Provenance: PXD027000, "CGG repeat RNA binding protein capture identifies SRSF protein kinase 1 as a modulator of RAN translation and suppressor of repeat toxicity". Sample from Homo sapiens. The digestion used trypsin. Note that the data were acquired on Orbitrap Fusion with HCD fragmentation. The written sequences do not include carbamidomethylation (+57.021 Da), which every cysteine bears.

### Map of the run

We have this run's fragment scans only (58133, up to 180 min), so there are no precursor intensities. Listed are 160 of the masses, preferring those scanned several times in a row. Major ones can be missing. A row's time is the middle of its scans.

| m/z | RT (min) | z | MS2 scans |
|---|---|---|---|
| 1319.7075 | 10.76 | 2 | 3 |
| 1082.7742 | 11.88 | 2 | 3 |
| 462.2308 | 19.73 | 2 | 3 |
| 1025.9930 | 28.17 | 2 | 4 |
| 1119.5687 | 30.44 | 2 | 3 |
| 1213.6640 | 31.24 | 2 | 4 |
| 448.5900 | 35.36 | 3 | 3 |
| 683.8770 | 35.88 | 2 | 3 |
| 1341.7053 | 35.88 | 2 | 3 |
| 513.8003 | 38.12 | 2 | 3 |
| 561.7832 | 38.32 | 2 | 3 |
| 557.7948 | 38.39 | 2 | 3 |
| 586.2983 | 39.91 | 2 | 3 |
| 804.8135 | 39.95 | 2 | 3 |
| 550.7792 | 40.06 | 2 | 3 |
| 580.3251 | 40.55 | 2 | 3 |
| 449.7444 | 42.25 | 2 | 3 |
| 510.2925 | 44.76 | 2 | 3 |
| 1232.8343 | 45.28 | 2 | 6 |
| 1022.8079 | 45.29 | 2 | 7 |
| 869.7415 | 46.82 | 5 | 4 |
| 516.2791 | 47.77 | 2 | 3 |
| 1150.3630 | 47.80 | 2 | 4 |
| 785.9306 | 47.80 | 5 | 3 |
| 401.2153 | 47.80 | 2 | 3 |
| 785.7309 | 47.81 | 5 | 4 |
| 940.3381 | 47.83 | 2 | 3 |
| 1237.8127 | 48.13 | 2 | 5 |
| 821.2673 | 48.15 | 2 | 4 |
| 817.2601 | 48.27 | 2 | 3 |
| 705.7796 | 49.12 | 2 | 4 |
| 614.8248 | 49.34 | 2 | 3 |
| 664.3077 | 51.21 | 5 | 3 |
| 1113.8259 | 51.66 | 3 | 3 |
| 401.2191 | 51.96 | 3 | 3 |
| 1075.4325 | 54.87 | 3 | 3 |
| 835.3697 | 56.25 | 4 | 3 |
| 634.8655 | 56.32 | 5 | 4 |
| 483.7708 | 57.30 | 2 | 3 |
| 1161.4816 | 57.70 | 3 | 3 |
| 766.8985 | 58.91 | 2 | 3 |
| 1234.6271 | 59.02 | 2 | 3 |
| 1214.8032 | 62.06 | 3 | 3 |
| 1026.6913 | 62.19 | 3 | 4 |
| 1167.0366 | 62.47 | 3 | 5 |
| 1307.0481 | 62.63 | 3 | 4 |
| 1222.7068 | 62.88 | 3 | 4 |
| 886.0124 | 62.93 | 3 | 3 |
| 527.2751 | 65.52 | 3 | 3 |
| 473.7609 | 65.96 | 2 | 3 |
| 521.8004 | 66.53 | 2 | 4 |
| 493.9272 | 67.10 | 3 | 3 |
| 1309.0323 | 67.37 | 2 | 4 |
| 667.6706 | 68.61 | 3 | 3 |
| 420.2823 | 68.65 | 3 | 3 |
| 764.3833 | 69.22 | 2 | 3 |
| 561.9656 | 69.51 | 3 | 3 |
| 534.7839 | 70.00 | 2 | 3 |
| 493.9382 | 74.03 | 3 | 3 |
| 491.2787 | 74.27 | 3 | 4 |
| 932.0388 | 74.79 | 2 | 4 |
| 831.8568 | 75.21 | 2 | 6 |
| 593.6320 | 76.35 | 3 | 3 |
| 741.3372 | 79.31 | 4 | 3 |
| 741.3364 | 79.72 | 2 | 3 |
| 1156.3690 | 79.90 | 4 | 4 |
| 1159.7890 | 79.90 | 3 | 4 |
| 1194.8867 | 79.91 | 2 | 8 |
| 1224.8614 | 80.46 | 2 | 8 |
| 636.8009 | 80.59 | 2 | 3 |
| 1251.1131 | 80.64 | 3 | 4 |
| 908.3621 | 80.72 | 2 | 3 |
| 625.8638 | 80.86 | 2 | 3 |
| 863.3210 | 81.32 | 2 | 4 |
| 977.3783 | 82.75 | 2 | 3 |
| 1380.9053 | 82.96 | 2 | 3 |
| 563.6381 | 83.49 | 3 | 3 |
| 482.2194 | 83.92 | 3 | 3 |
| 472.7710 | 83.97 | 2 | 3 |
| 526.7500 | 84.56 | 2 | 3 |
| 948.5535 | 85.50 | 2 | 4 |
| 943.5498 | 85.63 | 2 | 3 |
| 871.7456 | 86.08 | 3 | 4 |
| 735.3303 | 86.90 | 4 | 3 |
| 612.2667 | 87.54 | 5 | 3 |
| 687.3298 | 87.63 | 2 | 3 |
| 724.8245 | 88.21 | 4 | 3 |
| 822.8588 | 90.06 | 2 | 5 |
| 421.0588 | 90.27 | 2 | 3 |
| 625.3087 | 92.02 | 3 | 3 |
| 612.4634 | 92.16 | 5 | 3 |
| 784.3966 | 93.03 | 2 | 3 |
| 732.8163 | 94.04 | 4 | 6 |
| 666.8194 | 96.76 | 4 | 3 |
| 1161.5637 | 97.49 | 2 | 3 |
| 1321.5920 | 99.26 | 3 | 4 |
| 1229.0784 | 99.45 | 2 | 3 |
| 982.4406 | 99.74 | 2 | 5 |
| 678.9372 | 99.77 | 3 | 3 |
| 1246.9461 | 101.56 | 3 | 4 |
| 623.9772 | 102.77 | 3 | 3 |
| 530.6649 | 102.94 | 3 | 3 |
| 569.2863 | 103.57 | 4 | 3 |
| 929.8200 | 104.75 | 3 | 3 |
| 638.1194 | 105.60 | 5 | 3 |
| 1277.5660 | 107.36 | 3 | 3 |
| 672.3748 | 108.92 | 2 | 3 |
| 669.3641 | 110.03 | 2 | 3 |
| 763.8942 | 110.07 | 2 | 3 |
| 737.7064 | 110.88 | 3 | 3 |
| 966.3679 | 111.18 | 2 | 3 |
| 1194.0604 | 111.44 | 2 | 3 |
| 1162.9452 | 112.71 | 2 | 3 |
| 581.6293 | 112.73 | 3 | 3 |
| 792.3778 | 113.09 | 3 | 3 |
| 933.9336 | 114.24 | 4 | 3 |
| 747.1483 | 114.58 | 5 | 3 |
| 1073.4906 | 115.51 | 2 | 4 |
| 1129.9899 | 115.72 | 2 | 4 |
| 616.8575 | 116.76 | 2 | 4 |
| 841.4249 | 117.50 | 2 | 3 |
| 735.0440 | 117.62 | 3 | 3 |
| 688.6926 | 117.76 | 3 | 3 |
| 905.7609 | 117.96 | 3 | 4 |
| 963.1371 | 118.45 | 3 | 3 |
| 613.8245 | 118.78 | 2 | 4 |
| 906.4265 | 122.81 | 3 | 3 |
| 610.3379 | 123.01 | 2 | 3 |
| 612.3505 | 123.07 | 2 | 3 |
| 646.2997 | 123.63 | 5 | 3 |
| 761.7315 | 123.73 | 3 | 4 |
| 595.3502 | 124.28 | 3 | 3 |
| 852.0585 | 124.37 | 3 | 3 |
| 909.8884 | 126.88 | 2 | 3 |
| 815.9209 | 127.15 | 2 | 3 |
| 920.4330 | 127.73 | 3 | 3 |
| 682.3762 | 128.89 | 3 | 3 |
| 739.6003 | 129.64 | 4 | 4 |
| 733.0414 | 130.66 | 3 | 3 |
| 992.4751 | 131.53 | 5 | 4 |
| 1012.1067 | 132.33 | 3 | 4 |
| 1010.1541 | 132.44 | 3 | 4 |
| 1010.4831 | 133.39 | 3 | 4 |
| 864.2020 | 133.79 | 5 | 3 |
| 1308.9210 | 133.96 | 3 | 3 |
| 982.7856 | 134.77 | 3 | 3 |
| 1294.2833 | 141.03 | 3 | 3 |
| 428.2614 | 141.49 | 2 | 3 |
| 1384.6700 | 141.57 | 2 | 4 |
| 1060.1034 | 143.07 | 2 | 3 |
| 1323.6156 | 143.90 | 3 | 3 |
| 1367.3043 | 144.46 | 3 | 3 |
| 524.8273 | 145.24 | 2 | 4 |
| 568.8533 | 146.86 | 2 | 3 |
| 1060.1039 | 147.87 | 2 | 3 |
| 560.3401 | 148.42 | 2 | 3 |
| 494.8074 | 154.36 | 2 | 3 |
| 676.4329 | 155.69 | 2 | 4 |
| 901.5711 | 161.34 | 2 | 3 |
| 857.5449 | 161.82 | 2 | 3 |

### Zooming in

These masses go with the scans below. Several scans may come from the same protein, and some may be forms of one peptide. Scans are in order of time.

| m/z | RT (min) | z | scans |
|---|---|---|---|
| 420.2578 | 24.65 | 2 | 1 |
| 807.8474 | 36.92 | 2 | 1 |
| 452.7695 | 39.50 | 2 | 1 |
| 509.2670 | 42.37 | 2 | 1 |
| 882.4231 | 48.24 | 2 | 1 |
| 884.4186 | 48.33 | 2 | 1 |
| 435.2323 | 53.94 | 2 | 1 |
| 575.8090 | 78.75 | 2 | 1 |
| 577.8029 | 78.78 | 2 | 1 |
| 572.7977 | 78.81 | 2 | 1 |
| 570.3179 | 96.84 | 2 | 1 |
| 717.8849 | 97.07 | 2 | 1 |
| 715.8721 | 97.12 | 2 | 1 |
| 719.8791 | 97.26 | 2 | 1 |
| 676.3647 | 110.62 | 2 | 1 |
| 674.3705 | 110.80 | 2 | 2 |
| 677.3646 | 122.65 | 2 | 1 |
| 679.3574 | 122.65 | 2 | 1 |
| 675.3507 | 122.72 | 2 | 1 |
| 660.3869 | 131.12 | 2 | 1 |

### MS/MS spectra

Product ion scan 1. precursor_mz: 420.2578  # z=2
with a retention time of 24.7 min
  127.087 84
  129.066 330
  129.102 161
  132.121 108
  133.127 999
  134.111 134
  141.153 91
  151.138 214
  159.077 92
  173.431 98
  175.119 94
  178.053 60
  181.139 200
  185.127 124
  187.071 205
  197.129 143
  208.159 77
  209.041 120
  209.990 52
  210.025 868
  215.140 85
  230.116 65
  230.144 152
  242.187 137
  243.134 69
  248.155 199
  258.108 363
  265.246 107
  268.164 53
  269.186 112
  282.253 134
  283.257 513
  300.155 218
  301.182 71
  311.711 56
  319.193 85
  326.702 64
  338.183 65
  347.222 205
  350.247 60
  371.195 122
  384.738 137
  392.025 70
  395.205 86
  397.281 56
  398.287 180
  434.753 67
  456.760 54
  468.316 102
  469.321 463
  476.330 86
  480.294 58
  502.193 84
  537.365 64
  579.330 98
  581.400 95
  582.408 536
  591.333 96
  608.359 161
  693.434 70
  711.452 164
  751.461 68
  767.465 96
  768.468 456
Peptide matches:
  AGELADK[Label:2H(4)]K[Label:2H(4)] - 99%
From: Probable ATP-dependent RNA helicase DDX23 (DDX23, Q9BUQ8)
Annotation:
151.138  y1
283.257  y2
398.287  y3
469.321  y4
582.408  y5
711.452  y6
768.468  y7
384.738  y7++
129.066  b2
258.108  b3
371.195  b4
133.127  y1-H2O
134.111  y1-NH3
265.246  y2-H2O
693.434  y6-H2O
347.222  y6-H2O++
230.116  a3
300.155  GEL internal
319.193  ADK[Label:2H(4)] internal

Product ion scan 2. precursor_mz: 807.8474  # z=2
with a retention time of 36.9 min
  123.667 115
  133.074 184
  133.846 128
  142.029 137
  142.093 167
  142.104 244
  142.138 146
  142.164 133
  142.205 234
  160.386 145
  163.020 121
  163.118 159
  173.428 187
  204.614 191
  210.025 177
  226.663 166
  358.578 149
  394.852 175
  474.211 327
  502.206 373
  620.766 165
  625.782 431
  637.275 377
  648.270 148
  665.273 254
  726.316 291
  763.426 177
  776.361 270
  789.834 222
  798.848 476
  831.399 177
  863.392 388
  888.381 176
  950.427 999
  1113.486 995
Peptide matches:
  YGGSHYSSSGYSNSR[Label:13C(6)] - 90%
From: Serine/arginine-rich splicing factor 8 (SRSF8, Q9BRL6)
Annotation:
776.361  y7
863.392  y8
950.427  y9
1113.486  y10
625.782  y11++
726.316  y14++
502.206  b5
665.273  b6
474.211  a5
637.275  a6
798.848  precursor-H2O++

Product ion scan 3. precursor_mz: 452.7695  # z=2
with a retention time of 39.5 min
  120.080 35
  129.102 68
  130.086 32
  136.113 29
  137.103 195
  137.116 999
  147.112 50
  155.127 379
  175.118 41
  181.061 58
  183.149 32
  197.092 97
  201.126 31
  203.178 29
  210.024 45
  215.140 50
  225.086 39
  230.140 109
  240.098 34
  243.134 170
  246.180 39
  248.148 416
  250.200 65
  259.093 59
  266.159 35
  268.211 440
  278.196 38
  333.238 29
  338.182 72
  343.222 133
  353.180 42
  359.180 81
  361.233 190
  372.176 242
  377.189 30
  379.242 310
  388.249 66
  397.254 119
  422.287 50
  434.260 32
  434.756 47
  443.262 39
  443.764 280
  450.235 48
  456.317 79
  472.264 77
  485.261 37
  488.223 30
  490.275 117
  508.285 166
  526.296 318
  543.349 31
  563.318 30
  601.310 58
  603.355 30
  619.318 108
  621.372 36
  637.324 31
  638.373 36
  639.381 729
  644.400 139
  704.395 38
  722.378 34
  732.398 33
Peptide matches:
  EK[Label:13C(6)15N(2)]IEELK[Label:13C(6)15N(2)] - 75%
Annotation:
155.127  y1
268.211  y2
397.254  y3
526.296  y4
639.381  y5
388.249  y6++
266.159  b2
379.242  b3
508.285  b4
637.324  b5
137.116  y1-H2O
250.200  y2-H2O
621.372  y5-H2O
248.148  b2-H2O
361.233  b3-H2O
490.275  b4-H2O
619.318  b5-H2O
732.398  b6-H2O
443.764  precursor-H2O++
215.140  IE-CO internal
243.134  IE internal
259.093  EE internal
372.176  IEE internal
485.261  IEEL internal

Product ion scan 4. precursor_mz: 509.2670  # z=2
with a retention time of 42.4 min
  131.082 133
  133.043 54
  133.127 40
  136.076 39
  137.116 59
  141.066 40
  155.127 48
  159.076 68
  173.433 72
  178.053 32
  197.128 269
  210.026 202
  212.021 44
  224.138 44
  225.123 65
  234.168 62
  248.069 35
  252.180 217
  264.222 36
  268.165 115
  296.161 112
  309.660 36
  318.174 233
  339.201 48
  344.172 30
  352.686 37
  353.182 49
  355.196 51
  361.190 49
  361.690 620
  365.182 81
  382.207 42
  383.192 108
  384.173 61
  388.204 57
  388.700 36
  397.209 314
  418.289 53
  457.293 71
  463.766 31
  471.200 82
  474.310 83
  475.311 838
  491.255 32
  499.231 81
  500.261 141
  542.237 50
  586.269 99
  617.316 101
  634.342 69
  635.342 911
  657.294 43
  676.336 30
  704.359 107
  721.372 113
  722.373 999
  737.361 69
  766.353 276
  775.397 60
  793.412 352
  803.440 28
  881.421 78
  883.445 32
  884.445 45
Peptide matches: unidentified

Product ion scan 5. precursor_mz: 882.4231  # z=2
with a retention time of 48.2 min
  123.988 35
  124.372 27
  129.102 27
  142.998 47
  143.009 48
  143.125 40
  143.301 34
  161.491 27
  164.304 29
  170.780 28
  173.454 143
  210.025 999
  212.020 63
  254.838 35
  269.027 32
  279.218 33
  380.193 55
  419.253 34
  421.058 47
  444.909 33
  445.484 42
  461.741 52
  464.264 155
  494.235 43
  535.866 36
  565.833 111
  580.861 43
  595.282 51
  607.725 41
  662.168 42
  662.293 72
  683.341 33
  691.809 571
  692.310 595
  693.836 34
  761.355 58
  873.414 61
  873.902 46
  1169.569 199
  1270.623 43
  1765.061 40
Peptide matches:
  ELHNTPYGTASEPSEK[Label:2H(4)] - 80%
From: BTB/POZ domain-containing protein KCTD5 (KCTD5, Q9NXV2), if the peptide is right
Annotation:
464.264  y4
1169.569  y11
1270.623  y12
761.355  y14++
380.193  b3
494.235  b4
595.282  b5
873.414  precursor-H2O++
873.902  precursor-NH3++

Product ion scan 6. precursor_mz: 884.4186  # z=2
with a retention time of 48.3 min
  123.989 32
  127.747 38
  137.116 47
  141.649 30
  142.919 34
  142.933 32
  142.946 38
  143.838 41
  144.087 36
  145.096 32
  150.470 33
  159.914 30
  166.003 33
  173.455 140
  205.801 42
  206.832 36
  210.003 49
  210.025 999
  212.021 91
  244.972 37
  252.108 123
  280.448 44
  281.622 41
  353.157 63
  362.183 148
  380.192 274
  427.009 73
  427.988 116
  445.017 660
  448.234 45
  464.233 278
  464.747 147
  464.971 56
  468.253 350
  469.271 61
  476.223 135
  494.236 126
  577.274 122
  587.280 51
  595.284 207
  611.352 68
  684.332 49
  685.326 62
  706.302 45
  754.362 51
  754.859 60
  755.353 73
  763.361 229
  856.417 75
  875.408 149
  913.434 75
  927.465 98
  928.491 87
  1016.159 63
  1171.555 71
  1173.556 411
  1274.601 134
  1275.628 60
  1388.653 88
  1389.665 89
Peptide matches:
  ELHNTPYGTASEPSEK[Label:13C(6)15N(2)] - 99%
From: BTB/POZ domain-containing protein KCTD5 (KCTD5, Q9NXV2)
Annotation:
468.253  y4
684.332  y6
755.353  y7
856.417  y8
913.434  y9
1173.556  y11
587.280  y11++
1274.601  y12
1388.653  y13
763.361  y14++
380.192  b3
494.236  b4
595.284  b5
1171.555  b11
137.116  y1-H2O
754.362  y14-H2O++
362.183  b3-H2O
476.223  b4-H2O
577.274  b5-H2O
875.408  precursor-H2O++
252.108  HN internal
353.157  HNT internal
754.859  y14-H2O++ isotope
1389.665  y13 isotope

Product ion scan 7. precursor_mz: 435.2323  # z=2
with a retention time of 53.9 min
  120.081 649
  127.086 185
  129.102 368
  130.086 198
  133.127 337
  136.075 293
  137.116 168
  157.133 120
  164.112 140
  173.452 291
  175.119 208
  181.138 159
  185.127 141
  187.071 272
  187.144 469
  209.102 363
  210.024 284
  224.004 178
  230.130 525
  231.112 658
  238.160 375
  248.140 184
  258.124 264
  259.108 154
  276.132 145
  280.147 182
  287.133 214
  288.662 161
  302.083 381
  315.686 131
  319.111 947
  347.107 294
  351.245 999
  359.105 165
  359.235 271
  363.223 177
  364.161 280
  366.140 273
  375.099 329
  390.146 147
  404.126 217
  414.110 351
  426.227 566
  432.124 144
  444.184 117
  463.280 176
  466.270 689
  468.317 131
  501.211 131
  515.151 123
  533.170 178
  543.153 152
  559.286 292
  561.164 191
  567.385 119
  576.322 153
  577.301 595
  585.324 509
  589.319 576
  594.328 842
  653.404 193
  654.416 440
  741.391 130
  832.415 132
Peptide matches:
  QFQDLGR[Label:13C(6)] - 99%
From: Probable ATP-dependent RNA helicase DDX23 (DDX23, Q9BUQ8)
Annotation:
181.138  y1
238.160  y2
351.245  y3
466.270  y4
594.328  y5
741.391  y6
276.132  b2
164.112  y1-NH3
576.322  y5-H2O
577.301  y5-NH3
288.662  y5-H2O++
258.124  b2-H2O
259.108  b2-NH3
501.211  b4-H2O
248.140  a2
426.227  precursor-H2O++
120.081  immonium F

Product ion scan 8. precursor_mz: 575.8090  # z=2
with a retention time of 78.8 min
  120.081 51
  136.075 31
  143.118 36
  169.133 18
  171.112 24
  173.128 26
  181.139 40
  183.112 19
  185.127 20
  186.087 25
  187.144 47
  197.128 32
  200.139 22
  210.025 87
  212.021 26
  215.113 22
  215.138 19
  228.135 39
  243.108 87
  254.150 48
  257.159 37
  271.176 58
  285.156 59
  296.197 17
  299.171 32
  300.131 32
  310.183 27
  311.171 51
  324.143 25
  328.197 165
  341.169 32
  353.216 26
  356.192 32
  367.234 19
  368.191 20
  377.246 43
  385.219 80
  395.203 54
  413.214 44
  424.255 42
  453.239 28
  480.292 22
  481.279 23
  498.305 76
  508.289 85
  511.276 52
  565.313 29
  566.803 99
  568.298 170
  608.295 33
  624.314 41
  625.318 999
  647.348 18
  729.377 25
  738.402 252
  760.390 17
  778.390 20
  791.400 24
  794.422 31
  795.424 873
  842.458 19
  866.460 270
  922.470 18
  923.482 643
Peptide matches:
  GGIGAGLGGGLCR[Label:13C(6)] - 99%
From: BTB/POZ domain-containing protein KCTD5 (KCTD5, Q9NXV2)
Annotation:
181.139  y1
341.169  y2
511.276  y4
568.298  y5
625.318  y6
738.402  y7
795.424  y8
866.460  y9
923.482  y10
228.135  b3
285.156  b4
356.192  b5
413.214  b6
324.143  y2-NH3
608.295  y6-NH3
778.390  y8-NH3
395.203  b6-H2O
508.289  b7-H2O
565.313  b8-H2O
200.139  a3
257.159  a4
328.197  a5
385.219  a6
566.803  precursor-H2O++
143.118  GI-CO internal
171.112  GI internal
186.087  GAG internal
299.171  GIGA internal

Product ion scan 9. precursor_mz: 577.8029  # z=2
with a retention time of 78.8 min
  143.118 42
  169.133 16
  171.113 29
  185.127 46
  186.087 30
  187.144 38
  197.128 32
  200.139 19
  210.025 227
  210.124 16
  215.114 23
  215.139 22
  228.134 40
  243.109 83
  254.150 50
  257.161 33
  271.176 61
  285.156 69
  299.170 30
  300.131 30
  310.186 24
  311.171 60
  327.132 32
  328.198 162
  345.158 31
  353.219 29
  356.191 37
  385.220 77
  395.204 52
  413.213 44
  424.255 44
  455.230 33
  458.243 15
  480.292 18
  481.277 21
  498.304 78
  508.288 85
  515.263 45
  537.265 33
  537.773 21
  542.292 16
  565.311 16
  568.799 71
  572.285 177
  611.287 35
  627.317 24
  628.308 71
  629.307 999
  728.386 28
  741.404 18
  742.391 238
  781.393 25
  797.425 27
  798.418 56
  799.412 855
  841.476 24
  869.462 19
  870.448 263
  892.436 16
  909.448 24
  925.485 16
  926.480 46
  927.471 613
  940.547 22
Against scan 8, this peptide measures about 3.99 Da heavier. Recurring here: that scan's b3, b4, b5 and b6. Moved by the same mass: scan 8's y1 to 185.127, y2 to 345.158, y4 to 515.263, y5 to 572.285, y6 to 629.307.
Peptide matches:
  GGIGAGLGGGLCR[Label:13C(6)15N(4)] - 99%
From: BTB/POZ domain-containing protein KCTD5 (KCTD5, Q9NXV2)
Annotation:
185.127  y1
345.158  y2
458.243  y3
515.263  y4
572.285  y5
629.307  y6
742.391  y7
799.412  y8
870.448  y9
927.471  y10
228.134  b3
285.156  b4
356.191  b5
413.213  b6
210.124  b3-H2O
395.204  b6-H2O
508.288  b7-H2O
565.311  b8-H2O
200.139  a3
257.161  a4
328.198  a5
385.220  a6
568.799  precursor-H2O++
143.118  GI-CO internal
171.113  GI internal
186.087  GAG internal
299.170  GIGA internal

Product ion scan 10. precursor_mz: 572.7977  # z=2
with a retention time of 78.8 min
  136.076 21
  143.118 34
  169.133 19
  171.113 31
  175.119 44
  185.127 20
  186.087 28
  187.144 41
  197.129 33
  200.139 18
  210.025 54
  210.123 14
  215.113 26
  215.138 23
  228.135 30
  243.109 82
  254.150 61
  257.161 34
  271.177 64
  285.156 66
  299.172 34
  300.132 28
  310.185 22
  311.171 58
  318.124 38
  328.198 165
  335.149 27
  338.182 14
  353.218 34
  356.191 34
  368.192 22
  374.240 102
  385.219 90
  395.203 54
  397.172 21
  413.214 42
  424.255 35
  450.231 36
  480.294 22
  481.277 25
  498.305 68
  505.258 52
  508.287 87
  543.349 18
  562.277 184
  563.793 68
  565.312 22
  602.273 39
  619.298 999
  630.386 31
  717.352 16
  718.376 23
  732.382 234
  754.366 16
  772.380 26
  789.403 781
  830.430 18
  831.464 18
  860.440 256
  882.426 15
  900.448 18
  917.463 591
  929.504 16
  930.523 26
Against scan 8, this peptide measures about 6.02 Da lighter. The peaks in common include scan 8's b3, b4, b5 and b6. Shifted by that mass: scan 8's y1 to 175.119, y2 to 335.149, y4 to 505.258, y5 to 562.277, y6 to 619.298.
Peptide matches:
  GGIGAGLGGGLCR - 99%
From: BTB/POZ domain-containing protein KCTD5 (KCTD5, Q9NXV2)
Annotation:
175.119  y1
335.149  y2
505.258  y4
562.277  y5
619.298  y6
732.382  y7
789.403  y8
395.203  y8++
860.440  y9
917.463  y10
228.135  b3
285.156  b4
356.191  b5
413.214  b6
318.124  y2-NH3
602.273  y6-NH3
772.380  y8-NH3
210.123  b3-H2O
338.182  b5-H2O
508.287  b7-H2O
565.312  b8-H2O
200.139  a3
257.161  a4
328.198  a5
385.219  a6
563.793  precursor-H2O++
143.118  GI-CO internal
171.113  GI internal
186.087  GAG internal
299.172  GIGA internal

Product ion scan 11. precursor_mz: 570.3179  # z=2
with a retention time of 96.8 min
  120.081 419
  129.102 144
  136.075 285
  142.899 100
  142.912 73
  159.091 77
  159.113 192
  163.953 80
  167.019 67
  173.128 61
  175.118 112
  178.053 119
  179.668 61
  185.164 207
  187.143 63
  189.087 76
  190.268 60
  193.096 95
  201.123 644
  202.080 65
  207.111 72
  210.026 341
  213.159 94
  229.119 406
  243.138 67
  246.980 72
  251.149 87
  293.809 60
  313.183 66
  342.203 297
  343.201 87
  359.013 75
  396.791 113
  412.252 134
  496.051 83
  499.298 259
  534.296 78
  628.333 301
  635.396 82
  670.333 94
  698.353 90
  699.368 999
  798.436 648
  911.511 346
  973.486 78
Peptide matches:
  DILVATDVAGR[Label:13C(6)15N(4)] - 99%
From: Probable ATP-dependent RNA helicase DDX23 (DDX23, Q9BUQ8)
Annotation:
313.183  y3
412.252  y4
628.333  y6
699.368  y7
798.436  y8
911.511  y9
229.119  b2
342.203  b3
201.123  a2
185.164  LV-CO internal
213.159  LV internal

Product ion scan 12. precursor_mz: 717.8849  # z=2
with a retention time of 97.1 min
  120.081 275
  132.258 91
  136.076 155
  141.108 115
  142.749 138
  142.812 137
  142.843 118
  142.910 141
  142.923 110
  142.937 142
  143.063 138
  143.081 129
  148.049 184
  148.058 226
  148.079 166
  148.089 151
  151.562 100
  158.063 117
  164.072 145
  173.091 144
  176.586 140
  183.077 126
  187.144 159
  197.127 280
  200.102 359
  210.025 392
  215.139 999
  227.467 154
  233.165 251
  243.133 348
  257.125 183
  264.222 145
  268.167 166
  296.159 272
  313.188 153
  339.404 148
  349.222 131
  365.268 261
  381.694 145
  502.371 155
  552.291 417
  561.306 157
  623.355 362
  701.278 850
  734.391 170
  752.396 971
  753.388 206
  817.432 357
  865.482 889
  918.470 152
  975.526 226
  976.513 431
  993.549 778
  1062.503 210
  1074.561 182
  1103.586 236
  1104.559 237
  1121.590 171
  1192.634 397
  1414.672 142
Peptide matches:
  ELAQQIEEETIK[Label:2H(4)] - 99%
From: Probable ATP-dependent RNA helicase DDX23 (DDX23, Q9BUQ8)
Annotation:
264.222  y2
365.268  y3
623.355  y5
752.396  y6
865.482  y7
993.549  y8
1121.590  y9
561.306  y9++
1192.634  y10
243.133  b2
734.391  y6-H2O
975.526  y8-H2O
976.513  y8-NH3
1103.586  y9-H2O
1104.559  y9-NH3
552.291  y9-H2O++
296.159  b3-H2O
215.139  a2
200.102  AQ internal
257.125  QQ internal
313.188  LAQ internal

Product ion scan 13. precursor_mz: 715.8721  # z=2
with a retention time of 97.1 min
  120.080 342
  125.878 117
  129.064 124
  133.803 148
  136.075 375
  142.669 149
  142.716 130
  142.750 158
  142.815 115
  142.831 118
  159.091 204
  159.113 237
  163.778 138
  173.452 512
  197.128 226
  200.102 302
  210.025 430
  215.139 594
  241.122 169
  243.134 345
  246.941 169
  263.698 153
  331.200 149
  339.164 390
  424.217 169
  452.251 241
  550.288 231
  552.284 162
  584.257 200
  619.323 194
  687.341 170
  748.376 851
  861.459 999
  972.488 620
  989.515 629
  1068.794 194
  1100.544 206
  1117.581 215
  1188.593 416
Relative to scan 12, the neutral mass is about 4.03 Da lighter. Recurring here: scan 12's b2. Moved by the same mass: that scan's y5 to 619.323, y6 to 748.376, y7 to 861.459, y8 to 989.515, y9 to 1117.581.
Peptide matches:
  ELAQQIEEETIK - 99%
From: Probable ATP-dependent RNA helicase DDX23 (DDX23, Q9BUQ8)
Annotation:
619.323  y5
748.376  y6
861.459  y7
989.515  y8
1117.581  y9
1188.593  y10
243.134  b2
972.488  y8-NH3
1100.544  y9-NH3
550.288  y9-H2O++
424.217  b4-H2O
552.284  b5-H2O
215.139  a2
200.102  AQ internal

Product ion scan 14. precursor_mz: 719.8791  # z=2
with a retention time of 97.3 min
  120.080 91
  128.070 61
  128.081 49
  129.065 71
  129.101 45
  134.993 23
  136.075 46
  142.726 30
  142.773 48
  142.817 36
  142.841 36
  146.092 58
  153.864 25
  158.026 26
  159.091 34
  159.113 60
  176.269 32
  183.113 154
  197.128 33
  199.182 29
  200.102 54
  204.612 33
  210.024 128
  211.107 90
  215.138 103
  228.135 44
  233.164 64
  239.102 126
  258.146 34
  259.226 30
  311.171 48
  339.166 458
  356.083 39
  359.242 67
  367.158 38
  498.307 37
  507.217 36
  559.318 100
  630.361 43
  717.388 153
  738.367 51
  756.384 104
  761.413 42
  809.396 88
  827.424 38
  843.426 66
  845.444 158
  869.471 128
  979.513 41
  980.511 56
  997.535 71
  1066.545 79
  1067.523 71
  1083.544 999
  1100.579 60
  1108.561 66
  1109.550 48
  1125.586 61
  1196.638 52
Compared with scan 13, the neutral mass is about 8.01 Da heavier. Moved by the same mass: scan 13's y6 to 756.384, y7 to 869.471, y8 to 997.535, y9 to 1125.586.
Peptide matches:
  ELAQQIEEETIK[Label:13C(6)15N(2)] - 99%
From: Probable ATP-dependent RNA helicase DDX23 (DDX23, Q9BUQ8)
Annotation:
498.307  y4
756.384  y6
869.471  y7
997.535  y8
1125.586  y9
1196.638  y10
738.367  y6-H2O
979.513  y8-H2O
980.511  y8-NH3
1108.561  y9-NH3
215.138  a2

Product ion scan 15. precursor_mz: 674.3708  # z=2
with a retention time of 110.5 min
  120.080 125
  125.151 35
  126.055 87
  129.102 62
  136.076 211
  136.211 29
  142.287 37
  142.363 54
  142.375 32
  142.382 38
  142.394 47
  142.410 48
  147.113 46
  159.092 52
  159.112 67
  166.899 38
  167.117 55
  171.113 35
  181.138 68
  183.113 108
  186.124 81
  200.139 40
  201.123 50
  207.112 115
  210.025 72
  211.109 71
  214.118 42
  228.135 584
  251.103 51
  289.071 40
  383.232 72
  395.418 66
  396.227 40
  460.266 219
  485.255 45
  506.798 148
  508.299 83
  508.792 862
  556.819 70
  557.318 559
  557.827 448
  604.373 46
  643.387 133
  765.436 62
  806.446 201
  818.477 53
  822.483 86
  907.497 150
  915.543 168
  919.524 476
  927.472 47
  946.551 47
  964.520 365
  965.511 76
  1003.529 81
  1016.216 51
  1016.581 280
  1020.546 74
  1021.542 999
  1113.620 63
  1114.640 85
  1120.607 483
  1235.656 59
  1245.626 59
Peptide matches:
  LNVGGTYFLTTR[Label:13C(6)] - 99%
From: BTB/POZ domain-containing protein KCTD5 (KCTD5, Q9NXV2)
Annotation:
181.138  y1
383.232  y3
643.387  y5
806.446  y6
907.497  y7
964.520  y8
1021.542  y9
1120.607  y10
228.135  b2
965.511  b9
1003.529  y9-H2O
211.109  b2-NH3
200.139  a2
214.118  VGG internal
120.080  immonium F
136.076  immonium Y

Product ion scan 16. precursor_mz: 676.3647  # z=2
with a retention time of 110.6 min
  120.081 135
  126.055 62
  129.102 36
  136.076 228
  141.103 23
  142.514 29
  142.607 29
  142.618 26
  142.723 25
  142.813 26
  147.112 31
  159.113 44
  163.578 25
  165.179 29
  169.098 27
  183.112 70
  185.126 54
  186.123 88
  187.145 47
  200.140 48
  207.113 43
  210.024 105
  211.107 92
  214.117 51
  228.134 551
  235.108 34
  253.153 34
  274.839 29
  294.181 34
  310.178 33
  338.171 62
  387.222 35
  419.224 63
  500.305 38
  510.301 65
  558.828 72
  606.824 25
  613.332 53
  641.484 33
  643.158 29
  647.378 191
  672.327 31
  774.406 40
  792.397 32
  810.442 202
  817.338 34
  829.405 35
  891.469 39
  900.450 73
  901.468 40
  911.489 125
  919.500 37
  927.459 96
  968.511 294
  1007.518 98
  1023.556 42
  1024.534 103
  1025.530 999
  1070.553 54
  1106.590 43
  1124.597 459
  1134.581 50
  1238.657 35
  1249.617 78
Against scan 15, the neutral mass is about 3.99 Da heavier. Shared peaks include scan 15's b2. Moved by the same mass: scan 15's y1 to 185.126, y3 to 387.222, y5 to 647.378, y6 to 810.442, y7 to 911.489.
Peptide matches:
  LNVGGTYFLTTR[Label:13C(6)15N(4)] - 99%
From: BTB/POZ domain-containing protein KCTD5 (KCTD5, Q9NXV2)
Annotation:
185.126  y1
387.222  y3
500.305  y4
647.378  y5
810.442  y6
911.489  y7
968.511  y8
1025.530  y9
1124.597  y10
1238.657  y11
228.134  b2
1007.518  y9-H2O
1106.590  y10-H2O
211.107  b2-NH3
310.178  b3-NH3
200.140  a2
186.123  NV-CO internal
214.117  NV internal
120.081  immonium F
136.076  immonium Y

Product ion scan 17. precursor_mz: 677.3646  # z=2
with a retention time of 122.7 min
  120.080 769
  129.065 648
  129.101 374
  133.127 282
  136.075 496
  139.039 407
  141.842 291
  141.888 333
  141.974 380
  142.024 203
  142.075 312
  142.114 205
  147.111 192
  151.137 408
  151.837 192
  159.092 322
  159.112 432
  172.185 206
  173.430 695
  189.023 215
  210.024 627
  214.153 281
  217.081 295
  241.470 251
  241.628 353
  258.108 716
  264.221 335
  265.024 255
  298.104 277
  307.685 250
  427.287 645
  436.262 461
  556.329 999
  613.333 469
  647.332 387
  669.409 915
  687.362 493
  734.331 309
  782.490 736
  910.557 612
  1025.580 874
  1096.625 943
Peptide matches:
  GAEADQIIEYLK[Label:2H(4)] - 99%
From: Aminoacyl tRNA synthase complex-interacting multifunctional protein 1 (AIMP1, Q12904)
Annotation:
151.137  y1
264.221  y2
427.287  y3
556.329  y4
669.409  y5
782.490  y6
910.557  y7
1025.580  y8
1096.625  y9
613.333  y10++
129.065  b2
258.108  b3
133.127  y1-H2O
136.075  immonium Y

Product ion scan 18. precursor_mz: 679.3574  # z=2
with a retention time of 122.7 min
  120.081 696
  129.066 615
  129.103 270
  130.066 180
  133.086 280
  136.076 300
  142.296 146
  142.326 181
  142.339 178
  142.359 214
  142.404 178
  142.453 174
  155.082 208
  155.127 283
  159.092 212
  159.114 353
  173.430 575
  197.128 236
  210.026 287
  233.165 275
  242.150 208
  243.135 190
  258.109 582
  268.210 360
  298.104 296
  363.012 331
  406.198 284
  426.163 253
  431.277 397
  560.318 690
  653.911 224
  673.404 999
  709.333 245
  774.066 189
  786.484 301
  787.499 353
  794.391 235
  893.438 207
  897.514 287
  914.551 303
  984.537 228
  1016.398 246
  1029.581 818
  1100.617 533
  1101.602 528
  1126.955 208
Compared with scan 17, the neutral mass is about 3.99 Da heavier. The peaks in common include scan 17's b2 and b3. Shifted by that mass: scan 17's y1 to 155.127, y2 to 268.210, y3 to 431.277, y4 to 560.318, y5 to 673.404.
Peptide matches:
  GAEADQIIEYLK[Label:13C(6)15N(2)] - 99%
From: Aminoacyl tRNA synthase complex-interacting multifunctional protein 1 (AIMP1, Q12904)
Annotation:
155.127  y1
268.210  y2
431.277  y3
560.318  y4
673.404  y5
786.484  y6
914.551  y7
1029.581  y8
1100.617  y9
129.066  b2
258.109  b3
897.514  y7-NH3
426.163  b5-H2O
242.150  QI internal
243.135  IE internal
406.198  IEY internal
136.076  immonium Y

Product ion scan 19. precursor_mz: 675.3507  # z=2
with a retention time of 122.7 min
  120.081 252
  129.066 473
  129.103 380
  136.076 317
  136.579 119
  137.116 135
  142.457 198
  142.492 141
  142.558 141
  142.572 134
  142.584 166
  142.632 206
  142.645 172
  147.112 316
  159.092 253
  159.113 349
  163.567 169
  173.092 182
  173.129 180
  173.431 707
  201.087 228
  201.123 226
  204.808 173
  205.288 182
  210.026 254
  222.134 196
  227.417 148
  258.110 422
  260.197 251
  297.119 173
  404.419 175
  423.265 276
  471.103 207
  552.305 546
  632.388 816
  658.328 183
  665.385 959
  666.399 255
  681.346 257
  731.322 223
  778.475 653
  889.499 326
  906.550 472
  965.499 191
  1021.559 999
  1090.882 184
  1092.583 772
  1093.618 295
Against scan 17, this peptide measures about 4.03 Da lighter. Shared peaks include scan 17's b2 and b3. Moved by the same mass: scan 17's y1 to 147.112, y2 to 260.197, y3 to 423.265, y4 to 552.305, y5 to 665.385.
Peptide matches:
  GAEADQIIEYLK - 99%
From: Aminoacyl tRNA synthase complex-interacting multifunctional protein 1 (AIMP1, Q12904)
Annotation:
147.112  y1
260.197  y2
423.265  y3
552.305  y4
665.385  y5
778.475  y6
1021.559  y8
1092.583  y9
129.066  b2
258.110  b3
129.103  y1-H2O
889.499  y7-NH3
173.092  AE-CO internal
201.087  AE internal
136.076  immonium Y

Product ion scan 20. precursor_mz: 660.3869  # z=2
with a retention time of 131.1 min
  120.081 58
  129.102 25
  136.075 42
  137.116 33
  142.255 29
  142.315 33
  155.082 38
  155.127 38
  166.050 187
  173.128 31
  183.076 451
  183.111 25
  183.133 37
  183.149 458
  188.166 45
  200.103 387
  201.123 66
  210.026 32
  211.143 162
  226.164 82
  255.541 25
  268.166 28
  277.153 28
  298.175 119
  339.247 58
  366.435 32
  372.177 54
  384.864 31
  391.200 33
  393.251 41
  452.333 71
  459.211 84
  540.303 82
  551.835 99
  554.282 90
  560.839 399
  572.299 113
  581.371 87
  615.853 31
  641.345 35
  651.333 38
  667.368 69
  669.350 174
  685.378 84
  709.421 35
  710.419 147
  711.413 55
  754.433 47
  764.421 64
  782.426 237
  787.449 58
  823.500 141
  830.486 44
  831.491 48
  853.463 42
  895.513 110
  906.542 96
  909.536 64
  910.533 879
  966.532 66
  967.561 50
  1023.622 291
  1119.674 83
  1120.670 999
Peptide matches:
  AQPLSLEELLAK[Label:13C(6)15N(2)] - 99%
From: Probable ATP-dependent RNA helicase DDX23 (DDX23, Q9BUQ8)
Annotation:
155.127  y1
226.164  y2
339.247  y3
452.333  y4
581.371  y5
710.419  y6
823.500  y7
910.533  y8
1023.622  y9
1120.670  y10
560.839  y10++
200.103  b2
137.116  y1-H2O
551.835  y10-H2O++
183.076  b2-NH3
173.128  LS-CO internal
183.111  LS-H2O internal
183.149  PL-CO internal
201.123  LS internal
211.143  PL internal
298.175  PLS internal
372.177  LEE internal
459.211  SLEE internal
540.303  PLSLE internal
669.350  PLSLEE internal

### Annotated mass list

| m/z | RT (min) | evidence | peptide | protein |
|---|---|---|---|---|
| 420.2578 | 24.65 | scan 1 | AGELADK[Label:2H(4)]K[Label:2H(4)] | DDX23 |
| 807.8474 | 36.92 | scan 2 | YGGSHYSSSGYSNSR[Label:13C(6)] | SRSF8 |
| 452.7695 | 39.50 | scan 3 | EK[Label:13C(6)15N(2)]IEELK[Label:13C(6)15N(2)] (uncertain) | - |
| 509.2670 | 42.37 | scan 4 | not assigned | - |
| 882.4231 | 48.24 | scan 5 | ELHNTPYGTASEPSEK[Label:2H(4)] (uncertain) | KCTD5, if the peptide is right |
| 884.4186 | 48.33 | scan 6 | ELHNTPYGTASEPSEK[Label:13C(6)15N(2)] | KCTD5 |
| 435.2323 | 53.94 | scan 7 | QFQDLGR[Label:13C(6)] | DDX23 |
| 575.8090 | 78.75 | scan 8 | GGIGAGLGGGLCR[Label:13C(6)] | KCTD5 |
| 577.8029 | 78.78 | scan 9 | GGIGAGLGGGLCR[Label:13C(6)15N(4)] | KCTD5 |
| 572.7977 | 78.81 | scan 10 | GGIGAGLGGGLCR | KCTD5 |
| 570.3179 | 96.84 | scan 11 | DILVATDVAGR[Label:13C(6)15N(4)] | DDX23 |
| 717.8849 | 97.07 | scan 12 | ELAQQIEEETIK[Label:2H(4)] | DDX23 |
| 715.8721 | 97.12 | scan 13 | ELAQQIEEETIK | DDX23 |
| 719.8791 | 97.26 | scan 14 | ELAQQIEEETIK[Label:13C(6)15N(2)] | DDX23 |
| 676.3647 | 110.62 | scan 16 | LNVGGTYFLTTR[Label:13C(6)15N(4)] | KCTD5 |
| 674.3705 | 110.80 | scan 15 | LNVGGTYFLTTR[Label:13C(6)] | KCTD5 |
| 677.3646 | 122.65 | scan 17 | GAEADQIIEYLK[Label:2H(4)] | AIMP1 |
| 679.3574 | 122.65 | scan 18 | GAEADQIIEYLK[Label:13C(6)15N(2)] | AIMP1 |
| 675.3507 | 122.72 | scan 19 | GAEADQIIEYLK | AIMP1 |
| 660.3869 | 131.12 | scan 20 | AQPLSLEELLAK[Label:13C(6)15N(2)] | DDX23 |

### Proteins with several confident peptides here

- Scans 1, 7, 11, 12, 13, 14 and 20: 5 peptides of Probable ATP-dependent RNA helicase DDX23 (DDX23, Q9BUQ8). These scans cover residues 2-9, 139-150, 197-203, 479-490 and 716-726 of its 820 residues.
- Scans 6, 8, 9, 10, 15 and 16: 3 peptides of BTB/POZ domain-containing protein KCTD5 (KCTD5, Q9NXV2). These scans cover residues 14-26, 48-59 and 208-223 of its 234 residues. Scan 5 may belong here too.